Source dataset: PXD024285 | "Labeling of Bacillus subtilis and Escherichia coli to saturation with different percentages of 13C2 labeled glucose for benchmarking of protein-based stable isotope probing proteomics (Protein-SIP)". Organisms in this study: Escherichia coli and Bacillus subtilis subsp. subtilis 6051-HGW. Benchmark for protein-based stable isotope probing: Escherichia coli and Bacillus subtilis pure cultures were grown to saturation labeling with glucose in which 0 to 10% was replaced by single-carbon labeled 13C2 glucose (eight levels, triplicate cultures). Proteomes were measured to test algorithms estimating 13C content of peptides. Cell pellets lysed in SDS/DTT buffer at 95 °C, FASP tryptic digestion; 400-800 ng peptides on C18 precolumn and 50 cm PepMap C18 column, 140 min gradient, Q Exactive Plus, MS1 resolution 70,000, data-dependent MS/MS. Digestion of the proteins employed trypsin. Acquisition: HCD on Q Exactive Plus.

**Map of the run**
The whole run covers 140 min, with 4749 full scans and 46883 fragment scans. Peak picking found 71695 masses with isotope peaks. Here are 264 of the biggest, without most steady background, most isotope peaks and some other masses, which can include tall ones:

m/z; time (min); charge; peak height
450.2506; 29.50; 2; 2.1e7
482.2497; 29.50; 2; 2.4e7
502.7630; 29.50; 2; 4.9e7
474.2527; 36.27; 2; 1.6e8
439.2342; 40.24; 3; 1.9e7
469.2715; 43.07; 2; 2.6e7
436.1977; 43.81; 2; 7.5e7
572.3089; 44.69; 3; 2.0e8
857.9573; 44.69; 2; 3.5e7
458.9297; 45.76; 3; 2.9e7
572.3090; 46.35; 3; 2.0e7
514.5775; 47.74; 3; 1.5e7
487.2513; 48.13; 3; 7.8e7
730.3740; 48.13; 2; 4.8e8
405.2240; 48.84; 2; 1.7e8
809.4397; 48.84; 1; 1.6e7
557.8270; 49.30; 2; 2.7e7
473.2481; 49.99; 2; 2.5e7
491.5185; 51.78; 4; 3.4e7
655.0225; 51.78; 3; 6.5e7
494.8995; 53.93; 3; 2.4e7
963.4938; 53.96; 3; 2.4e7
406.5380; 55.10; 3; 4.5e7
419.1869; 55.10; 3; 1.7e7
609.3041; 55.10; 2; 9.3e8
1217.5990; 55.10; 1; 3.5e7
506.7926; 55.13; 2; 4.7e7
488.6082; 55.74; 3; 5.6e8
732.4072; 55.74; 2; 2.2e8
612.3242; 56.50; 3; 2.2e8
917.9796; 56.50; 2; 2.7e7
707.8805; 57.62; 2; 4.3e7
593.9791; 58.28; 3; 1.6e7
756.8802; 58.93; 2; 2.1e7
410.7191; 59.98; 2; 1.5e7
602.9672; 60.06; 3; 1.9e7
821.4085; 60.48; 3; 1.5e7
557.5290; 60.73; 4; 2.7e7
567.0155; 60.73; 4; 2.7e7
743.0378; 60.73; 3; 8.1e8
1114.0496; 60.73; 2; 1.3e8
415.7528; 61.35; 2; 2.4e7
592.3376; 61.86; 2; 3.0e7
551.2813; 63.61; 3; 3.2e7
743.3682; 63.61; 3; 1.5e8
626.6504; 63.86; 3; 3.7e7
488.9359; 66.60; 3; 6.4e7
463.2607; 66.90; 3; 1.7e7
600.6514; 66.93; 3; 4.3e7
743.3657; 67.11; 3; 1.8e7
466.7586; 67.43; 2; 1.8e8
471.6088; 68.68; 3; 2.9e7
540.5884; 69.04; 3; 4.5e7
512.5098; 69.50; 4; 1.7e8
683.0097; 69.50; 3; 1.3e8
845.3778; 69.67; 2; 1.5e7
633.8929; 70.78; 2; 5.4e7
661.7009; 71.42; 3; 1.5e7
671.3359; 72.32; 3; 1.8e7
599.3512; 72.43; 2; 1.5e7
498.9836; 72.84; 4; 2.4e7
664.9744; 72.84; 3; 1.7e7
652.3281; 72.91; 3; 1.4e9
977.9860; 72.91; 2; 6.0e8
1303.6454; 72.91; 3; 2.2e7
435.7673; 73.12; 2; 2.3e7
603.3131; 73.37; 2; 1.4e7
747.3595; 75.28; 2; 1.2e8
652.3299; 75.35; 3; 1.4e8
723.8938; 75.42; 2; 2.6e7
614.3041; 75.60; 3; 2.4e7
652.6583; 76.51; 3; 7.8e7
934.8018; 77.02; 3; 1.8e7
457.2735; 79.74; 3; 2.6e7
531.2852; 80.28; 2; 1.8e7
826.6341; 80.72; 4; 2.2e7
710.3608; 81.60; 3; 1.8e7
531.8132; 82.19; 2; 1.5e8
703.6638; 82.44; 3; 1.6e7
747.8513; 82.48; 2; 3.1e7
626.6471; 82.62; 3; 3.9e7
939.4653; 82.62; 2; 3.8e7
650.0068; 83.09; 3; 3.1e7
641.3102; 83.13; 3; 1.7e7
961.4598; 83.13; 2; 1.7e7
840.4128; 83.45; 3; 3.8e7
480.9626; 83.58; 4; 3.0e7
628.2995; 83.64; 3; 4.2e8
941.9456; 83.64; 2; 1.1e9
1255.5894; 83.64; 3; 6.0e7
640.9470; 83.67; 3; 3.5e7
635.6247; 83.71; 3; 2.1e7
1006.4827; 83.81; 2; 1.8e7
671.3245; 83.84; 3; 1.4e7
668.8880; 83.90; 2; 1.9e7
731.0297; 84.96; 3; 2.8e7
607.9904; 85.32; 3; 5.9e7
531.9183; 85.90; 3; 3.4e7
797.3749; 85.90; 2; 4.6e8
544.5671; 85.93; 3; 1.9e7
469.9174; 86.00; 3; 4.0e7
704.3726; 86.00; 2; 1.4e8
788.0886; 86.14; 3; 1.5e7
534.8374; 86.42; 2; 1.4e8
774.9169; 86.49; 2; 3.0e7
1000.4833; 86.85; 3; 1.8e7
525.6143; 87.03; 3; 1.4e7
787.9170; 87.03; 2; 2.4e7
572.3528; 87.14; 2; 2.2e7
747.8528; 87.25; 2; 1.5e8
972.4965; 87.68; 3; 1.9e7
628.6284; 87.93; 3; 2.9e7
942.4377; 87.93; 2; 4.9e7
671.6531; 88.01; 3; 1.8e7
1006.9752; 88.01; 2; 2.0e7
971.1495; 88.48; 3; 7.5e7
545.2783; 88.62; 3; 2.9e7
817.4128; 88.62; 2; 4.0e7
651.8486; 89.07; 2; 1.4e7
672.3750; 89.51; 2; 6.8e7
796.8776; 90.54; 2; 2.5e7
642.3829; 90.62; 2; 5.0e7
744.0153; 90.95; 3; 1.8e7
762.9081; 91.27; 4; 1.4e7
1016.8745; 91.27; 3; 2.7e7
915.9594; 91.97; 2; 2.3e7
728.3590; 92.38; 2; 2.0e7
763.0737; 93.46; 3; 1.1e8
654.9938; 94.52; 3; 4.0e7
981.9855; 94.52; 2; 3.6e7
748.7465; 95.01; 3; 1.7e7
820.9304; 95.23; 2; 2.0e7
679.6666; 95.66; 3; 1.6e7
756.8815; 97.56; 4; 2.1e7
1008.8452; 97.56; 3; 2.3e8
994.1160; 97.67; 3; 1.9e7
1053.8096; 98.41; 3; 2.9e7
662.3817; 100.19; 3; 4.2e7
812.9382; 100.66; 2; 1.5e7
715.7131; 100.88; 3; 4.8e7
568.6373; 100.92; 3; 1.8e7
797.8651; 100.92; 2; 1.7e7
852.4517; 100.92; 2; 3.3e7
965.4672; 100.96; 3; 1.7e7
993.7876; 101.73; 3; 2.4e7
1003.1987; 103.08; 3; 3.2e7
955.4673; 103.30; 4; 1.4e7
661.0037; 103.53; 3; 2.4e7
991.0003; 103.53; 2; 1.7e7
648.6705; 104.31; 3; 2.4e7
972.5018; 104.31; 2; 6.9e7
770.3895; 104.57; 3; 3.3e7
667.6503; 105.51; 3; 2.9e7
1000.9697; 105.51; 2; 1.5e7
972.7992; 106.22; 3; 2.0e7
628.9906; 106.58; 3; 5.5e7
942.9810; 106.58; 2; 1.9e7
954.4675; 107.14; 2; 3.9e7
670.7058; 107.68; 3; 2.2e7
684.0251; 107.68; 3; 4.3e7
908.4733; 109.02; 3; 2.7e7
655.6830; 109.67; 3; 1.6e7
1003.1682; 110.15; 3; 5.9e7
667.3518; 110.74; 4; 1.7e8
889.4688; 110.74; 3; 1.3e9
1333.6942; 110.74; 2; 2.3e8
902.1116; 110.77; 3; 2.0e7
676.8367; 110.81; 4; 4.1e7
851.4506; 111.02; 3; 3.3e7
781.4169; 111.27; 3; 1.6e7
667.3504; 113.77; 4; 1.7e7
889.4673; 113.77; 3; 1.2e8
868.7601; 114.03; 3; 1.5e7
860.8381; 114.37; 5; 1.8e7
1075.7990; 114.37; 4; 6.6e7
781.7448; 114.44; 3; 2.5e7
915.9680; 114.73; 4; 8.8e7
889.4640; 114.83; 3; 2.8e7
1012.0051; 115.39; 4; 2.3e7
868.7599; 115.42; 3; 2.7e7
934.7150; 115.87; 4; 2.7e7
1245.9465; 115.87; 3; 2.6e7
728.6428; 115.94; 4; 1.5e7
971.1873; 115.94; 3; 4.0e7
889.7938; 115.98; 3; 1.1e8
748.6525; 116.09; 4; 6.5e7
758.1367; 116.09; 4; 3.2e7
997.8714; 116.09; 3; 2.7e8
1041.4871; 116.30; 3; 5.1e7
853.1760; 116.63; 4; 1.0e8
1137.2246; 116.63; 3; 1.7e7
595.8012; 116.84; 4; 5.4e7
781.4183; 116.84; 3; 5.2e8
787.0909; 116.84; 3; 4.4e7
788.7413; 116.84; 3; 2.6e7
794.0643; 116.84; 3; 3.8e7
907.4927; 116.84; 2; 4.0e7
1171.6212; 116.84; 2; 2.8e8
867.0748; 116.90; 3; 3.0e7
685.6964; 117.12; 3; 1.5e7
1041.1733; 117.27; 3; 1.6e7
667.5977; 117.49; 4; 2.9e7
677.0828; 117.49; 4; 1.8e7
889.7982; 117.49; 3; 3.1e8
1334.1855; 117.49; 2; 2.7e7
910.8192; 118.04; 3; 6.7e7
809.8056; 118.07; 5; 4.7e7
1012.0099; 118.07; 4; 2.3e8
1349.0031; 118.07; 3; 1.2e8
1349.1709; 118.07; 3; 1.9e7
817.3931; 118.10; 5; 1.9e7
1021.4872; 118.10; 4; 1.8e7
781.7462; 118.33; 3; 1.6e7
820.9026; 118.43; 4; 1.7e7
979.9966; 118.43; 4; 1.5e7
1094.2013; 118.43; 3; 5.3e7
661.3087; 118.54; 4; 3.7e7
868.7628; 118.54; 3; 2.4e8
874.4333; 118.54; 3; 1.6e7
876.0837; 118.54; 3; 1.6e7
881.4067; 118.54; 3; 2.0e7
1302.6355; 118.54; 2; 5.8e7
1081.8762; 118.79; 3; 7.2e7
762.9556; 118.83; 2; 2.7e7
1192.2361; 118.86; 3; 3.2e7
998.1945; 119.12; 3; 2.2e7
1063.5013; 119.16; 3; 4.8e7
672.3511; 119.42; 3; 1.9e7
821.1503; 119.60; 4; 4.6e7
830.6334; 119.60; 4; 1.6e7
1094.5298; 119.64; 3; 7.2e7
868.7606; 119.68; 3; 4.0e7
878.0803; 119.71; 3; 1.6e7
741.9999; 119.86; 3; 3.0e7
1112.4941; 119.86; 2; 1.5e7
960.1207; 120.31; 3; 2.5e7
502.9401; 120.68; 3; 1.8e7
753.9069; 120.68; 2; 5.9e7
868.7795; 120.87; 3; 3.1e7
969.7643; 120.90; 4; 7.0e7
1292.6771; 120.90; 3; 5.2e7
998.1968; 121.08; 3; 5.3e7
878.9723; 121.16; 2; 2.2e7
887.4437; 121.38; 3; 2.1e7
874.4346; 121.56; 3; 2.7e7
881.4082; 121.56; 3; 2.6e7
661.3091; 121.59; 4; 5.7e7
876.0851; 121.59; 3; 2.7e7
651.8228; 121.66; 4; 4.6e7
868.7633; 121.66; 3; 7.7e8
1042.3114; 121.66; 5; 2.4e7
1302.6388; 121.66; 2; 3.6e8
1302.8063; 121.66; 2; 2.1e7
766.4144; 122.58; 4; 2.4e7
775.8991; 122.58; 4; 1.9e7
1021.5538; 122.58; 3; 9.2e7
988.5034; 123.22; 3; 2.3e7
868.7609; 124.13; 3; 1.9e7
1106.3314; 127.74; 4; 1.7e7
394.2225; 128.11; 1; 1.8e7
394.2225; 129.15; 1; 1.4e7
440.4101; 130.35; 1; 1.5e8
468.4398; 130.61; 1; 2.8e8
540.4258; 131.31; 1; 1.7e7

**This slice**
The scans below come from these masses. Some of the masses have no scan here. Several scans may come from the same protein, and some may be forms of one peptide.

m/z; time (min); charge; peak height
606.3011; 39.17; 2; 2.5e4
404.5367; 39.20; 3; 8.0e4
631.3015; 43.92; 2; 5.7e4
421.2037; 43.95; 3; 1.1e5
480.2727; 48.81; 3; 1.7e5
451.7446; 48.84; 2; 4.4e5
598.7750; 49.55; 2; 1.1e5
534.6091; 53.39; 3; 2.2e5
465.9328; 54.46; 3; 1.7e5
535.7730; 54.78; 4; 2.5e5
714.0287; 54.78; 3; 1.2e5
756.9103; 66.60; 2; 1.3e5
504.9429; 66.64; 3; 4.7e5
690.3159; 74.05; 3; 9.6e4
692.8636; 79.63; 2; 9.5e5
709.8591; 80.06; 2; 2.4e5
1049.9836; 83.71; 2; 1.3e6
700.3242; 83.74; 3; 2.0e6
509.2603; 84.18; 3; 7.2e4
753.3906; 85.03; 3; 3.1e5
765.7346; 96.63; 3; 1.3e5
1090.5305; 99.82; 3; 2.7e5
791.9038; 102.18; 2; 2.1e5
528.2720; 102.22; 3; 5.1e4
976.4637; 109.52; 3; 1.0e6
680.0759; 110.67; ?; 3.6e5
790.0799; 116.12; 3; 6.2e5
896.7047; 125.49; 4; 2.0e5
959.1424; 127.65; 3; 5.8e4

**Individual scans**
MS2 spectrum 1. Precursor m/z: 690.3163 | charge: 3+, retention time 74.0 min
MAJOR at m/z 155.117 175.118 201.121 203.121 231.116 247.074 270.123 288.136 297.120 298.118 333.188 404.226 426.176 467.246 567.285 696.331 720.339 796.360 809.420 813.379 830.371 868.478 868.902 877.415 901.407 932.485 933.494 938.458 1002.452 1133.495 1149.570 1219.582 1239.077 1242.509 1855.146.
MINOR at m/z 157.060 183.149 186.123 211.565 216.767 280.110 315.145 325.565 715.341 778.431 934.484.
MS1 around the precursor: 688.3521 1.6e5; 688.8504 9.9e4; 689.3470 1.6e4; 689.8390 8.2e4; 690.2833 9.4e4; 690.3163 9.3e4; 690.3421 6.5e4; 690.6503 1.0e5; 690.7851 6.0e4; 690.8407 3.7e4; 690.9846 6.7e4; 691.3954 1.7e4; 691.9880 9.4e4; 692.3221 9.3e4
Peak identities:
175.118	y1
333.188	y3
404.226	y4
567.285	y5
696.331	y6
809.420	y7
938.458	y8
720.339	y12(2+)
813.379	y13(2+)
877.415	y14(2+)
1002.452	b7
868.902	y14-17(2+)
298.118	b2-18
426.176	b3-18
1242.509	b9-18
288.136	a2
315.145	internal WQ
Candidates, best first: {"EWQWSREEEIEYAASR": 0.99}
Probable second peptide in the scan: MDMTADFSNYGK, 2+, precursor 690.28. Ions: b2 247.074, y6 715.341, y7 830.371, y8 901.407, y10 1133.495

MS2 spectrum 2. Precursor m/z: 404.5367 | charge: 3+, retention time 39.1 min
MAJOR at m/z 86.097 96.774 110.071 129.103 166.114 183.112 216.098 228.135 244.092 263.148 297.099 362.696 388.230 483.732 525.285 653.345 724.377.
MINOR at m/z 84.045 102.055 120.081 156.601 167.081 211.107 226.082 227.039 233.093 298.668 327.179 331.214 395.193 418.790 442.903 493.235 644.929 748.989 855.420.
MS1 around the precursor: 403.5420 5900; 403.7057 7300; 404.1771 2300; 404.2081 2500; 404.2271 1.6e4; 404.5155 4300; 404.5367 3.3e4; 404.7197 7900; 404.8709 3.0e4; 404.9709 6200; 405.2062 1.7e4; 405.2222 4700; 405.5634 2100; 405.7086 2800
Peak identities:
331.214	y3
388.230	y4
525.285	y5
263.148	y5(2+)
298.668	y6(2+)
653.345	y7
327.179	y7(2+)
724.377	y8
362.696	y8(2+)
855.420	y9
228.135	b2
483.732	y10-18(2+)
211.107	b2-17
216.098	internal NE-28
226.082	internal NE-18
244.092	internal NE
84.045	Imm-E-18
86.097	Imm-L/I
102.055	Imm-E
110.071	Imm-H
Candidates, best first: {"LNEMAGAHGVGR": 0.99}

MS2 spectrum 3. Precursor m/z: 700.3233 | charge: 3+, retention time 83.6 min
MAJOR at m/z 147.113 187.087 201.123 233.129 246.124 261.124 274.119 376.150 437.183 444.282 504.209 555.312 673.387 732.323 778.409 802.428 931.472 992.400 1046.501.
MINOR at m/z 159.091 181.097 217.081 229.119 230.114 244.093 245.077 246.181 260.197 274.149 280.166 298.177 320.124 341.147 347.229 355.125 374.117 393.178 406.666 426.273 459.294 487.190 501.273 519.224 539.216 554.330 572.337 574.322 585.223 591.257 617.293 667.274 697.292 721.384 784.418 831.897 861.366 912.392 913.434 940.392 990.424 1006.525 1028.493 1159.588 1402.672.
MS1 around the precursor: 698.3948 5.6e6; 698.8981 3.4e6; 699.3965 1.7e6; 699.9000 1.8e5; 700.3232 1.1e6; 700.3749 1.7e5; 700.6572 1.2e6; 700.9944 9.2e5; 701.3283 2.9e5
Peak identities:
147.113	y1
246.181	y2
347.229	y3
444.282	y4
572.337	y5
673.387	y6
802.428	y7
931.472	y8
1046.501	y9
1159.588	y10
1402.672	y12
831.897	y14(2+)
913.434	y15(2+)
274.119	b2
437.183	b3
697.292	b5
940.392	b7
426.273	y4-18
554.330	y5-18
555.312	y5-17
784.418	y7-18
1028.493	y9-18
246.124	a2
912.392	a7
201.123	internal TV
217.081	internal DE-28
229.119	internal LD
230.114	internal TQ
233.129	internal YP-28
244.093	internal DQ
245.077	internal DE
261.124	internal YP
280.166	internal PTV-18
298.177	internal PTV
374.117	internal DEE
376.150	internal PYD
504.209	internal PYDQ
539.216	internal YPYD
617.293	internal PYDQL
732.323	internal PYDQLD
159.091	Imm-W
Candidates, best first: {"SWYPYDQLDEETQPTVK": 0.99}

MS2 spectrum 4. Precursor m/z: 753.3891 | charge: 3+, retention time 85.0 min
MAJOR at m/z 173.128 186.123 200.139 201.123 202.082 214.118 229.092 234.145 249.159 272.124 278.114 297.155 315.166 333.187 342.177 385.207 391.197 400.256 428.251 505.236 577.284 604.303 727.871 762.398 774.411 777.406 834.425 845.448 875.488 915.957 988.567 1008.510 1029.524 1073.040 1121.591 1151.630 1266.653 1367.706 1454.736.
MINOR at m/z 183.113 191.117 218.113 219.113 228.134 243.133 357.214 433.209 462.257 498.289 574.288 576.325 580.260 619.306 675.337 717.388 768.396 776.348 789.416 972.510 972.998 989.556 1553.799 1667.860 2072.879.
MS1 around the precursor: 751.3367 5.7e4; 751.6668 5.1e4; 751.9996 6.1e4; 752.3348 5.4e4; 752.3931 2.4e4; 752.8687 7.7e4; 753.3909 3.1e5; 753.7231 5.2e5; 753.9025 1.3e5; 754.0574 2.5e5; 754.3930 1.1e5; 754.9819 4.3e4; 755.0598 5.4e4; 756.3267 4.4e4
Peak identities:
234.145	y2
462.257	y4
577.284	y5
762.398	y7
875.488	y8
988.567	y9
1151.630	y10
576.325	y10(2+)
1266.653	y11
1367.706	y12
1454.736	y13
727.871	y13(2+)
777.406	y14(2+)
1667.860	y15
834.425	y15(2+)
915.957	y16(2+)
972.510	y17(2+)
1029.524	y18(2+)
1073.040	y19(2+)
201.123	b2
315.166	b3
428.251	b4
1553.799	b14
768.396	y14-18(2+)
183.113	b2-18
297.155	b3-18
574.288	b5-17
173.128	a2
400.256	a4
186.123	internal GK
200.139	internal NL-28
202.082	internal SN
214.118	internal NV
228.134	internal NL
278.114	internal YN
391.197	internal NLY
Candidates, best first: {"LSNLYNVSTDYLLGKDEVSK": 0.99}
Probable second peptide in the scan: AAELIYAGIVGDTGR, 2+, precursor 753.40. Ions: b3 272.124, y3 333.187, b4 385.207, b5 498.289, y5 505.236, y6 604.303, y7 717.388, y8 774.411, b8 789.416, y9 845.448, y10 1008.510, y11 1121.591

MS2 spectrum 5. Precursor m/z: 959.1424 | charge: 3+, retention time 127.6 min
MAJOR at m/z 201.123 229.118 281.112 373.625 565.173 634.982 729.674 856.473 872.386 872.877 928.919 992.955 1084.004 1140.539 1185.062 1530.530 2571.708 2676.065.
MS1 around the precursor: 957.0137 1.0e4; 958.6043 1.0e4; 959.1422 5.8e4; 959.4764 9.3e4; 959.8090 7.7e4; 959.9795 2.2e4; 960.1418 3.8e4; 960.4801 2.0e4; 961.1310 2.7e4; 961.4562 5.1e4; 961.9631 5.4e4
Peak identities:
281.112	y2
872.386	b15(2+)
928.919	b16(2+)
992.955	b17(2+)
1185.062	b21(2+)
1084.004	b19-18(2+)
1140.539	b20-18(2+)
201.123	internal IS
229.118	internal LD
Candidates, best first: {"ITHLDDEMMDKVDEALQISLALIDF": 0.60}

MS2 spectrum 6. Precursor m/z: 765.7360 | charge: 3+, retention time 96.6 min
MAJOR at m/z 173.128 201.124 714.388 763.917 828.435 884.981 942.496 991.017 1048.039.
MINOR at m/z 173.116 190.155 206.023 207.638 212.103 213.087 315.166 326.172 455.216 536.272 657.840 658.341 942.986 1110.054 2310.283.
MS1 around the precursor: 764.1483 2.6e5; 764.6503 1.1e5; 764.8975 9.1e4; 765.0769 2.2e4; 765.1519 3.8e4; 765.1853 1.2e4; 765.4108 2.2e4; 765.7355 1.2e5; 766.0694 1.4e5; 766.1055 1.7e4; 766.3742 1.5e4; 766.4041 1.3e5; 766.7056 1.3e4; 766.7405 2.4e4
Peak identities:
657.840	y10(2+)
714.388	y11(2+)
763.917	y12(2+)
828.435	y13(2+)
884.981	y14(2+)
942.496	y15(2+)
991.017	y16(2+)
1048.039	y17(2+)
201.124	b2
315.166	b3
173.128	a2
212.103	internal NP
213.087	internal PD
326.172	internal PDL
455.216	internal PDLE
658.341	y10(2+) iso1
Candidates, best first: {"SLNPDLEVIAPVREWQWSR": 0.90}

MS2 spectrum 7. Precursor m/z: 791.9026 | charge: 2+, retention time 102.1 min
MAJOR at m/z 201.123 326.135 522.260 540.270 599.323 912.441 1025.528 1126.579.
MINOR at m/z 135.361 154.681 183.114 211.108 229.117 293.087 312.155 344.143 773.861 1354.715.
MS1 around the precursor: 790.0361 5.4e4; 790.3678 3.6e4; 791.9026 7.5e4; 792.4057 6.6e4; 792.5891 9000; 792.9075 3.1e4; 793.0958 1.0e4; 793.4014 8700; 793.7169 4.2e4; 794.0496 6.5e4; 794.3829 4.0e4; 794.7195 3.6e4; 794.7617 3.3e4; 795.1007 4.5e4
Peak identities:
599.323	y5
912.441	y8
1025.528	y9
1126.579	y10
229.117	b2
344.143	b3
211.108	b2-18
326.135	b3-18
540.270	b5-18
201.123	a2
Candidates, best first: {"EVDITLPTDFGTFK": 0.90}

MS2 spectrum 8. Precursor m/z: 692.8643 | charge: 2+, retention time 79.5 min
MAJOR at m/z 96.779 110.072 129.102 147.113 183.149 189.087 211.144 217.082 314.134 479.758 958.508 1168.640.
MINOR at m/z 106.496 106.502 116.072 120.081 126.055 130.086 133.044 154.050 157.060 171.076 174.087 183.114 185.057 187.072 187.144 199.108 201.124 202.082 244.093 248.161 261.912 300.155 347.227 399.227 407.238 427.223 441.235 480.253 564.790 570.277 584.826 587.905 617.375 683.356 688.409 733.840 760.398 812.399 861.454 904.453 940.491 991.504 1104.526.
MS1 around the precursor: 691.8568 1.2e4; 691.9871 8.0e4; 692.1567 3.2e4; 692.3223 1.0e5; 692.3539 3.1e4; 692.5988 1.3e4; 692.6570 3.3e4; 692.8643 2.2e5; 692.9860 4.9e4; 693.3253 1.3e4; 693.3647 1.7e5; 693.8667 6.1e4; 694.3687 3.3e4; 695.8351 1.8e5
Peak identities:
147.113	y1
861.454	y7
958.508	y8
479.758	y8(2+)
1168.640	y10
584.826	y10(2+)
217.082	b2
314.134	b3
427.223	b4
129.102	y1-18
130.086	y1-17
940.491	y8-18
189.087	a2
399.227	a4
183.149	internal PI-28
199.108	internal PT
211.144	internal PI
441.235	internal PTLE
570.277	internal PTLEE
683.356	internal PTLEEI
Candidates, best first: {"SEPIPTLEEIEK": 0.99}

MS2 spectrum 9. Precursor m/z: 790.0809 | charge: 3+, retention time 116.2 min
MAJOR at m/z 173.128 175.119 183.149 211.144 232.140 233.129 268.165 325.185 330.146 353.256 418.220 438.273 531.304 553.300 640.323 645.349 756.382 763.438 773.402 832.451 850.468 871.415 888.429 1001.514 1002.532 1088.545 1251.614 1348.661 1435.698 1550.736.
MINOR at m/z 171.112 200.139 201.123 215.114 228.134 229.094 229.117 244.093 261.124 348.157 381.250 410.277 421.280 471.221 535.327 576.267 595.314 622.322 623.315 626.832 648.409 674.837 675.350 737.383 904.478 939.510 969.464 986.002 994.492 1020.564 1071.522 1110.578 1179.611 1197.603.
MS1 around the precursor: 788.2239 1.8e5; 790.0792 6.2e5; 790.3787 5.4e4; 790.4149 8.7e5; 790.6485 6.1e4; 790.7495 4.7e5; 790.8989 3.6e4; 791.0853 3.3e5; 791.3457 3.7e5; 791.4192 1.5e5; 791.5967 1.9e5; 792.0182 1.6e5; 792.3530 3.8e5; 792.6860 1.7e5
Peak identities:
175.119	y1
232.140	y2
418.220	y3
531.304	y4
645.349	y5
773.402	y6
888.429	y7
1001.514	y8
1088.545	y9
1251.614	y10
1348.661	y11
674.837	y11(2+)
1435.698	y12
1550.736	y13
994.492	y17(2+)
171.112	b2
268.165	b3
381.250	b4
1020.564	b10
215.114	y2-17
756.382	y6-17
871.415	y7-17
1071.522	y9-17
353.256	a4
173.128	internal SI-28
183.149	internal IP-28
200.139	internal IN-28
201.123	internal SI
211.144	internal IP
228.134	internal IN
229.117	internal LD
233.129	internal PY-28
244.093	internal DQ
261.124	internal PY
325.185	internal PIN
330.146	internal SPY-18
348.157	internal SPY
421.280	internal IPIP
438.273	internal IPIN
471.221	internal IDQN
535.327	internal PIPIN
553.300	internal PINLD
576.267	internal PYSID
648.409	internal PIPINL
Candidates, best first: {"GIPIPINLDSPYSIDQNLWGR": 0.99}

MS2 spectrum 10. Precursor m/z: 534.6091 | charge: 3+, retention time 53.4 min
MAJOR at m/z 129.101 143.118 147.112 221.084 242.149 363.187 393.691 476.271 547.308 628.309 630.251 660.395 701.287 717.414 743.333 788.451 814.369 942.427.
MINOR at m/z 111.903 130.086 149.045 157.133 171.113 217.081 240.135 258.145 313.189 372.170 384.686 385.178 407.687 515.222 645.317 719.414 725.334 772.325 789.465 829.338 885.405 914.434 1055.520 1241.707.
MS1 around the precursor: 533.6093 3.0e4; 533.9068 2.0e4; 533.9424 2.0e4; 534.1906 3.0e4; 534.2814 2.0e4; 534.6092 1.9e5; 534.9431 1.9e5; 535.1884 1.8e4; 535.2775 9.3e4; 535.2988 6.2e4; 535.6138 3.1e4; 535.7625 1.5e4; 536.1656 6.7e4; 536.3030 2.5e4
Peak identities: no ion series assigned
Candidates, best first: unassigned

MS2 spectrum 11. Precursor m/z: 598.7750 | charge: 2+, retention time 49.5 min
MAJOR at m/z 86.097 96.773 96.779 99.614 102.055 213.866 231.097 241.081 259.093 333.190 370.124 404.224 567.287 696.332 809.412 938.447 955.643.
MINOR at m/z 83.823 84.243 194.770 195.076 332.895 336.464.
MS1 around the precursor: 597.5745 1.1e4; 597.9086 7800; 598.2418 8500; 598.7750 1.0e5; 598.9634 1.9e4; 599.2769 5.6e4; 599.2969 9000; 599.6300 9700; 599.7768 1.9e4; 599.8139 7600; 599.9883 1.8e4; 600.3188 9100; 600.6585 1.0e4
Against scan 1, this peptide measures about 872.39 Da lighter. Recurring here: scan 1's y3, y4, y5, y6, y7 and y8.
Peak identities:
333.190	y3
404.224	y4
567.287	y5
696.332	y6
809.412	y7
938.447	y8
259.093	b2
241.081	b2-18
370.124	b3-18
102.055	a1
231.097	a2
86.097	Imm-L/I
Candidates, best first: {"EEEIEYAASR": 0.99}

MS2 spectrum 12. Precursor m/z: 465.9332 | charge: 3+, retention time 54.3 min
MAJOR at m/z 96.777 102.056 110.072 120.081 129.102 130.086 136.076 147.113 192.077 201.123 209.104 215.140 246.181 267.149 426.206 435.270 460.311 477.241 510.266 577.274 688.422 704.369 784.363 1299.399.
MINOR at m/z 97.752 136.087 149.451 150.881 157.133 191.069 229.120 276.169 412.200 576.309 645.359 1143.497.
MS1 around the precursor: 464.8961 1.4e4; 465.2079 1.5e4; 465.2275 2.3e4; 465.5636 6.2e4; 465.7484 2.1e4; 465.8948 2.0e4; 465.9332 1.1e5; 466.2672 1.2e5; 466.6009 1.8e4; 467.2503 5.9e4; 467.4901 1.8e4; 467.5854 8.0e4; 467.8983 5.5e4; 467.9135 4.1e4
Peak identities:
147.113	y1
246.181	y2
460.311	y4
688.422	y6
209.104	b2
412.200	b7(2+)
129.102	y1-18
130.086	y1-17
510.266	b9-18(2+)
102.056	Imm-E
110.072	Imm-H
Candidates, best first: {"AHKELEDLTLVK": 0.99}

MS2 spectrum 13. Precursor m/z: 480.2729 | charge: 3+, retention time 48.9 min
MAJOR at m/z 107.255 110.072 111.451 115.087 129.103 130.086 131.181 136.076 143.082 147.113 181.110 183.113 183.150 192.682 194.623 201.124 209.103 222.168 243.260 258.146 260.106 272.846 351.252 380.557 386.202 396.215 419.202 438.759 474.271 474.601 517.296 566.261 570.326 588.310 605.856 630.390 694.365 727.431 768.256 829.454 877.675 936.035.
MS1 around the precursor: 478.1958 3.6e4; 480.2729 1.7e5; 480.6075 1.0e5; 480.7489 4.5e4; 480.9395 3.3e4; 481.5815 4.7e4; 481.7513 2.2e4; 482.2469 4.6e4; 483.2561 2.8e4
Peak identities:
147.113	y1
517.296	y4
630.390	y5
727.431	y6
570.326	y9(2+)
380.557	y9(3+)
605.856	y10(2+)
129.103	y1-18
130.086	y1-17
258.146	y2-17
386.202	y3-18
419.202	b4-18
566.261	b5-18
694.365	b6-18
396.215	b7-18(2+)
201.124	a2
474.271	precursor-18(3+)
474.601	precursor-17(3+)
181.110	internal AH-28
209.103	internal AH
110.072	Imm-H
Candidates, best first: {"EVAHFKPIIEQK": 0.99}

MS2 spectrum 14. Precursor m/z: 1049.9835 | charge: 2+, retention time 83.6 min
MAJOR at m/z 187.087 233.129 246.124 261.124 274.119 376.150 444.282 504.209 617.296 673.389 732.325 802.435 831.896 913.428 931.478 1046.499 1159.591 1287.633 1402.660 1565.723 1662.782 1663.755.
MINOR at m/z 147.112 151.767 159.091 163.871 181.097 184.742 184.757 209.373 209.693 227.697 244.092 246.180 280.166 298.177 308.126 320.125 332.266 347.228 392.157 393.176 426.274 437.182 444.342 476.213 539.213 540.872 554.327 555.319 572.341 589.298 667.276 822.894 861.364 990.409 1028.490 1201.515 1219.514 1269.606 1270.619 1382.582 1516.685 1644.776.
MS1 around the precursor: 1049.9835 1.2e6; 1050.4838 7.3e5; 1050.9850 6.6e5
Same neutral mass as scan 3, at another charge and at about the same time. Shared peaks include scan 3's y6, y7, y8, y9, y10, y12, y14(2+) and y15(2+).
Peak identities:
147.112	y1
246.180	y2
347.228	y3
444.282	y4
572.341	y5
673.389	y6
802.435	y7
931.478	y8
1046.499	y9
1159.591	y10
1287.633	y11
1402.660	y12
1565.723	y13
1662.782	y14
831.896	y14(2+)
913.428	y15(2+)
274.119	b2
437.182	b3
426.274	y4-18
554.327	y5-18
555.319	y5-17
1028.490	y9-18
1270.619	y11-17
1644.776	y14-18
822.894	y14-18(2+)
246.124	a2
233.129	internal YP-28
244.092	internal DQ
261.124	internal YP
280.166	internal PTV-18
298.177	internal PTV
376.150	internal PYD
504.209	internal PYDQ
539.213	internal YPYD
617.296	internal PYDQL
159.091	Imm-W
Candidates, best first: {"SWYPYDQLDEETQPTVK": 0.99}

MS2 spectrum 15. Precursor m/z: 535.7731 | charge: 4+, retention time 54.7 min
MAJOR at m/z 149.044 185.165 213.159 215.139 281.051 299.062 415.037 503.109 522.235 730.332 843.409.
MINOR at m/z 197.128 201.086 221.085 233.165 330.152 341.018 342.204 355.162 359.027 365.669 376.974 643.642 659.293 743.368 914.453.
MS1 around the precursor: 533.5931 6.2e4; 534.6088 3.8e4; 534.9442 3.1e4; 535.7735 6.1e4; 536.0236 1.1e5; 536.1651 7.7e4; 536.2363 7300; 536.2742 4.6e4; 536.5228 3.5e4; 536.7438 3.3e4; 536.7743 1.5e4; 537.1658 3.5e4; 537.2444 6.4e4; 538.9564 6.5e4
Peak identities:
522.235	y5
659.293	y6
330.152	y6(2+)
730.332	y7
365.669	y7(2+)
843.409	y8
914.453	y9
743.368	y14(2+)
213.159	b2
342.204	b3
185.165	a2
Candidates, best first: {"LVEIAEKEDAQAIAHGC[Carbamidomethyl]TGK": 0.90}

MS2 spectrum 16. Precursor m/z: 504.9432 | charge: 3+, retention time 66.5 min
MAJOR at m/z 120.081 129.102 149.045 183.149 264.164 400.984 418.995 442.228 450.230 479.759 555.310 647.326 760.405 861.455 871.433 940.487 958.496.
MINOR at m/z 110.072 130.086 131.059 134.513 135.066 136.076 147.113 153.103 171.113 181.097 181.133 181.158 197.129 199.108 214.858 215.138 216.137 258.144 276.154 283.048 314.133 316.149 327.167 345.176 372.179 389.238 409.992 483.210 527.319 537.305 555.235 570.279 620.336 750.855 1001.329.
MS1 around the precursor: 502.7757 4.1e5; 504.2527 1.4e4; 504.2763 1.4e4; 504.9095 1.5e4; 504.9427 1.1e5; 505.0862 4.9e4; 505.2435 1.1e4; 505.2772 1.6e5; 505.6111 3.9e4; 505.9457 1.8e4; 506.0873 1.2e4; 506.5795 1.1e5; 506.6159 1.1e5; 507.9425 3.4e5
Relative to scan 8, this peptide measures about 128.09 Da heavier. The peaks in common include scan 8's y1, y7, y8 and y8(2+). Shifted by that mass: scan 8's b2 to 345.176 (b3 here), b3 to 442.228 (b4 here), b4 to 555.310 (b5 here).
Peak identities:
147.113	y1
276.154	y2
389.238	y3
647.326	y5
760.405	y6
861.455	y7
958.496	y8
479.759	y8(2+)
216.137	b2
345.176	b3
442.228	b4
555.310	b5
129.102	y1-18
130.086	y1-17
258.144	y2-18
940.487	y8-18
199.108	b2-17
327.167	b3-18
537.305	b5-18
527.319	a5
314.133	internal SEP
372.179	internal LEE
570.279	internal PTLEE
Candidates, best first: {"KSEPIPTLEEIEK": 0.99}

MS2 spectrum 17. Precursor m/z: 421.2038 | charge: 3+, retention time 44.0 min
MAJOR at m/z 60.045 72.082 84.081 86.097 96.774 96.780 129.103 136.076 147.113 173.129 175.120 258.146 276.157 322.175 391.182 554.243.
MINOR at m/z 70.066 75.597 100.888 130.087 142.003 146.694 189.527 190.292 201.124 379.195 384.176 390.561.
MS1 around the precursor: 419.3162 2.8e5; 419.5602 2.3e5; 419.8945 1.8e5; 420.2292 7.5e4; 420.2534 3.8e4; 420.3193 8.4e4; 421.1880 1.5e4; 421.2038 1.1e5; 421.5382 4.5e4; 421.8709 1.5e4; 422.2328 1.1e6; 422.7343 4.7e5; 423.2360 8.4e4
Peak identities:
147.113	y1
276.157	y2
391.182	y3
554.243	y4
129.103	y1-18
130.087	y1-17
258.146	y2-18
173.129	internal SL-28
201.124	internal SL
60.045	Imm-S
84.081	Imm-K-17
86.097	Imm-L/I
136.076	Imm-Y
Candidates, best first: {"KSEYSLYDEK": 0.90}

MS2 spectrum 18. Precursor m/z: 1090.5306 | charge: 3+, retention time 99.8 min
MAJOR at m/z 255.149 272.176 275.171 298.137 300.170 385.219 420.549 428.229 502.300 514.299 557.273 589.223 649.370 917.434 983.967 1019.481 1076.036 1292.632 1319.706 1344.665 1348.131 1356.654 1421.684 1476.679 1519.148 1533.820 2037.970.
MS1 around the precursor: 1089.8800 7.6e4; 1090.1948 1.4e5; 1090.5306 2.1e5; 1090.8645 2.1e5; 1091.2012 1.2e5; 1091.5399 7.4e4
Peak identities:
275.171	y2
502.300	y4
649.370	y5
1319.706	y12
983.967	y17(2+)
2037.970	y18
1019.481	y18(2+)
1076.036	y19(2+)
1292.632	y23(2+)
1356.654	y24(2+)
300.170	b2
428.229	b3
557.273	b4
385.219	y3-18
1348.131	y24-17(2+)
1476.679	y26-17(2+)
272.176	a2
Candidates, best first: {"WLQEQGYNVIAC[Carbamidomethyl]C[Carbamidomethyl]LDVGEGKDLAFVQQK with an M+1 precursor": 0.90}

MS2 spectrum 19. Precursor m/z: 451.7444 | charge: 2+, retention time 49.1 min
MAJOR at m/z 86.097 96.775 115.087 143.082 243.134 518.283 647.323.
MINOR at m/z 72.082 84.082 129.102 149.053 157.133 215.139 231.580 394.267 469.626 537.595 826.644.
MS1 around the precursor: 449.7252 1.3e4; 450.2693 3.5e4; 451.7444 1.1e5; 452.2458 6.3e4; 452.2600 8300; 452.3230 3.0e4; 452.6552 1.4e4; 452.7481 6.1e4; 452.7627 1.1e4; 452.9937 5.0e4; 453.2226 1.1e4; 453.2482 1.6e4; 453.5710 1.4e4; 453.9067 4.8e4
Peak identities:
518.283	y4
647.323	y5
143.082	b2
129.102	y1-18
115.087	a2
215.139	internal IE-28
243.134	internal IE
84.082	Imm-K-17
86.097	Imm-L/I
Candidates, best first: {"AAIELEEK": 0.90}

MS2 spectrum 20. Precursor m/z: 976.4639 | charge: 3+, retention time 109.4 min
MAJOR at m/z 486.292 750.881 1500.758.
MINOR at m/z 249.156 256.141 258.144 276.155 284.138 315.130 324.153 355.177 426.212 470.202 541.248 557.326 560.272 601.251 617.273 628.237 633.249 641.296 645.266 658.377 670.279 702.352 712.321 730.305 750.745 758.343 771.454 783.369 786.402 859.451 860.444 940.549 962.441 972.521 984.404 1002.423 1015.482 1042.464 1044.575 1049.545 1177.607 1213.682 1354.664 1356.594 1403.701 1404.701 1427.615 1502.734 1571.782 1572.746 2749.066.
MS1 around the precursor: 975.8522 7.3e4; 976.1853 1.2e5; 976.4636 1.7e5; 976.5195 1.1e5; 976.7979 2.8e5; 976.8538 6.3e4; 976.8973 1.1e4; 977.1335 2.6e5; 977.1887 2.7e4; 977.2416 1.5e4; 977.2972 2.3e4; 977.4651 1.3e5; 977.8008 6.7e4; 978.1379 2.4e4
Peak identities:
276.155	y2
486.292	y4
557.326	y5
658.377	y6
771.454	y7
1049.545	y9
1177.607	y11
1403.701	y13
702.352	y13(2+)
1500.758	y14
750.881	y14(2+)
1571.782	y15
786.402	y15(2+)
315.130	b3
645.266	b6
758.343	b7
1002.423	b9
1356.594	b12
1427.615	b13
258.144	y2-18
628.237	b6-17
984.404	b9-18
617.273	a6
256.141	internal PW-28
284.138	internal PW
324.153	internal PPE
355.177	internal PWA
426.212	internal PWAA
470.202	internal DPWA
633.249	internal PEGAYD
1404.701	y13 iso1
Candidates, best first: {"ANEC[Carbamidomethyl]GILEDPWAAPPEGAYDLTAPLEK": 0.99}

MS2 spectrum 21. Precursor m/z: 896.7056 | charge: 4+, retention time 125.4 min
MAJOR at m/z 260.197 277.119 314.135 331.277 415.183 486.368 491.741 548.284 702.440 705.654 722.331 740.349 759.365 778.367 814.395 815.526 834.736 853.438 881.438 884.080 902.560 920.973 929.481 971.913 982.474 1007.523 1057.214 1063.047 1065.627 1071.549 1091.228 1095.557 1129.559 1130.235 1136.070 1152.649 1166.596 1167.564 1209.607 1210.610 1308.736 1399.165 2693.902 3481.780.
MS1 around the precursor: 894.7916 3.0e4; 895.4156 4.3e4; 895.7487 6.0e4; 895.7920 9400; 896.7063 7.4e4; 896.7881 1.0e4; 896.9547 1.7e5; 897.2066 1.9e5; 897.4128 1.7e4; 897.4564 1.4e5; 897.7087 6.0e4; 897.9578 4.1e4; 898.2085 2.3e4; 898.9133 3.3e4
Peak identities:
260.197	y2
486.368	y4
702.440	y6
815.526	y7
902.560	y8
1065.627	y9
1152.649	y10
1308.736	y12
929.481	y17(2+)
1007.523	y19(2+)
1071.549	y20(2+)
1136.070	y21(2+)
1209.607	y22(2+)
314.135	b3
415.183	b4
740.349	b7
853.438	b8
982.474	b9
1095.557	b10
1166.596	b11
920.973	y17-17(2+)
1063.047	y20-17(2+)
722.331	b7-18
277.119	internal FE
Candidates, best first: {"TPDTPEVIEIAFEQGVPVSIDGVSYSLSELILK with a calcium ion in place of two protons (+37.947 Da) (unlocalised)": 0.90}

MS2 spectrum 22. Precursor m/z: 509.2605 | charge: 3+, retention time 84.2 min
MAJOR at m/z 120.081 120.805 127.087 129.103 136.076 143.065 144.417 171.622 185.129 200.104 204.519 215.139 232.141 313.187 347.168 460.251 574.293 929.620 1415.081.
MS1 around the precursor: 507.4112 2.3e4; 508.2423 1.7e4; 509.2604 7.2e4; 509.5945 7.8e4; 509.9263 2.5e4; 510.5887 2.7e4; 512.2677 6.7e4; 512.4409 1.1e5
Peak identities:
232.141	y2
347.168	y3
574.293	y5
185.129	b2
313.187	b3
460.251	b4
200.104	internal AQ
120.081	Imm-F
136.076	Imm-Y
Candidates, best first: {"IAQFYTDLNIDGR": 0.99}

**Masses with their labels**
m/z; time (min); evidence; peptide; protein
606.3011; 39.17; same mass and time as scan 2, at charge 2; LNEMAGAHGVGR; argG
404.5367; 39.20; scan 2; LNEMAGAHGVGR; argG
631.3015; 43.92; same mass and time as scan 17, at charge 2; KSEYSLYDEK; argG
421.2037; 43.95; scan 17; KSEYSLYDEK; argG
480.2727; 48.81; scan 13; EVAHFKPIIEQK; argG
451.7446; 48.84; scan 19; AAIELEEK; yorD
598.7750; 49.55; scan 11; EEEIEYAASR; argG
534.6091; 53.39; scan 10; unknown; -
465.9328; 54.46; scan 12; AHKELEDLTLVK; argG
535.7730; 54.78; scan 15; LVEIAEKEDAQAIAHGC[Carbamidomethyl]TGK; argG
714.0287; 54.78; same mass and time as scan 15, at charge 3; LVEIAEKEDAQAIAHGC[Carbamidomethyl]TGK; argG
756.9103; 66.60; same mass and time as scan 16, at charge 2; KSEPIPTLEEIEK; yorD
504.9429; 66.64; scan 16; KSEPIPTLEEIEK; yorD
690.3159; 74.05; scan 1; EWQWSREEEIEYAASR; argG
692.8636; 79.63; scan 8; SEPIPTLEEIEK; yorD
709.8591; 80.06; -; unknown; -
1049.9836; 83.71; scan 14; SWYPYDQLDEETQPTVK; rpoE
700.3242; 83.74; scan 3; SWYPYDQLDEETQPTVK; rpoE
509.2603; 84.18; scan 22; IAQFYTDLNIDGR; rpoE
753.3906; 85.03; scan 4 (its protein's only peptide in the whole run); LSNLYNVSTDYLLGKDEVSK; immR (rests on one peptide)
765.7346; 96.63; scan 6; SLNPDLEVIAPVREWQWSR; argG
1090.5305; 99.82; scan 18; WLQEQGYNVIAC[Carbamidomethyl]C[Carbamidomethyl]LDVGEGKDLAFVQQK with an M+1 precursor; argG
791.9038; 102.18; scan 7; EVDITLPTDFGTFK; ribBA
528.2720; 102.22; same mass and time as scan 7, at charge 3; EVDITLPTDFGTFK; ribBA
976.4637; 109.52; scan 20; ANEC[Carbamidomethyl]GILEDPWAAPPEGAYDLTAPLEK; argG
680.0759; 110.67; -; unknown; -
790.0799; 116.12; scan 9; GIPIPINLDSPYSIDQNLWGR; argG
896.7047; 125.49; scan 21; TPDTPEVIEIAFEQGVPVSIDGVSYSLSELILK and a calcium ion in place of two protons (+37.947 Da), position not fixed by the fragments; argG
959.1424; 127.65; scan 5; ITHLDDEMMDKVDEALQISLALIDF (uncertain); ndoA, if the peptide is right

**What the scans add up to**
- Scans 1, 2, 6, 9, 11, 12, 13, 15, 17, 18, 20 and 21: 12 peptides of Argininosuccinate synthase (argG, O34347). These scans cover residues 23-50, 102-121, 134-255, 283-306 and 354-363 of its 403 residues.
- Scans 3, 14 and 22: 2 peptides of DNA-directed RNA polymerase subunit delta (rpoE, P12464). These scans cover residues 55-67 and 80-96 of its 173 residues.
- Scans 8, 16 and 19: 3 peptides of SPbeta prophage-derived stress response protein SCP1 (yorD, P68575). These scans cover residues 53-73 of its 104 residues.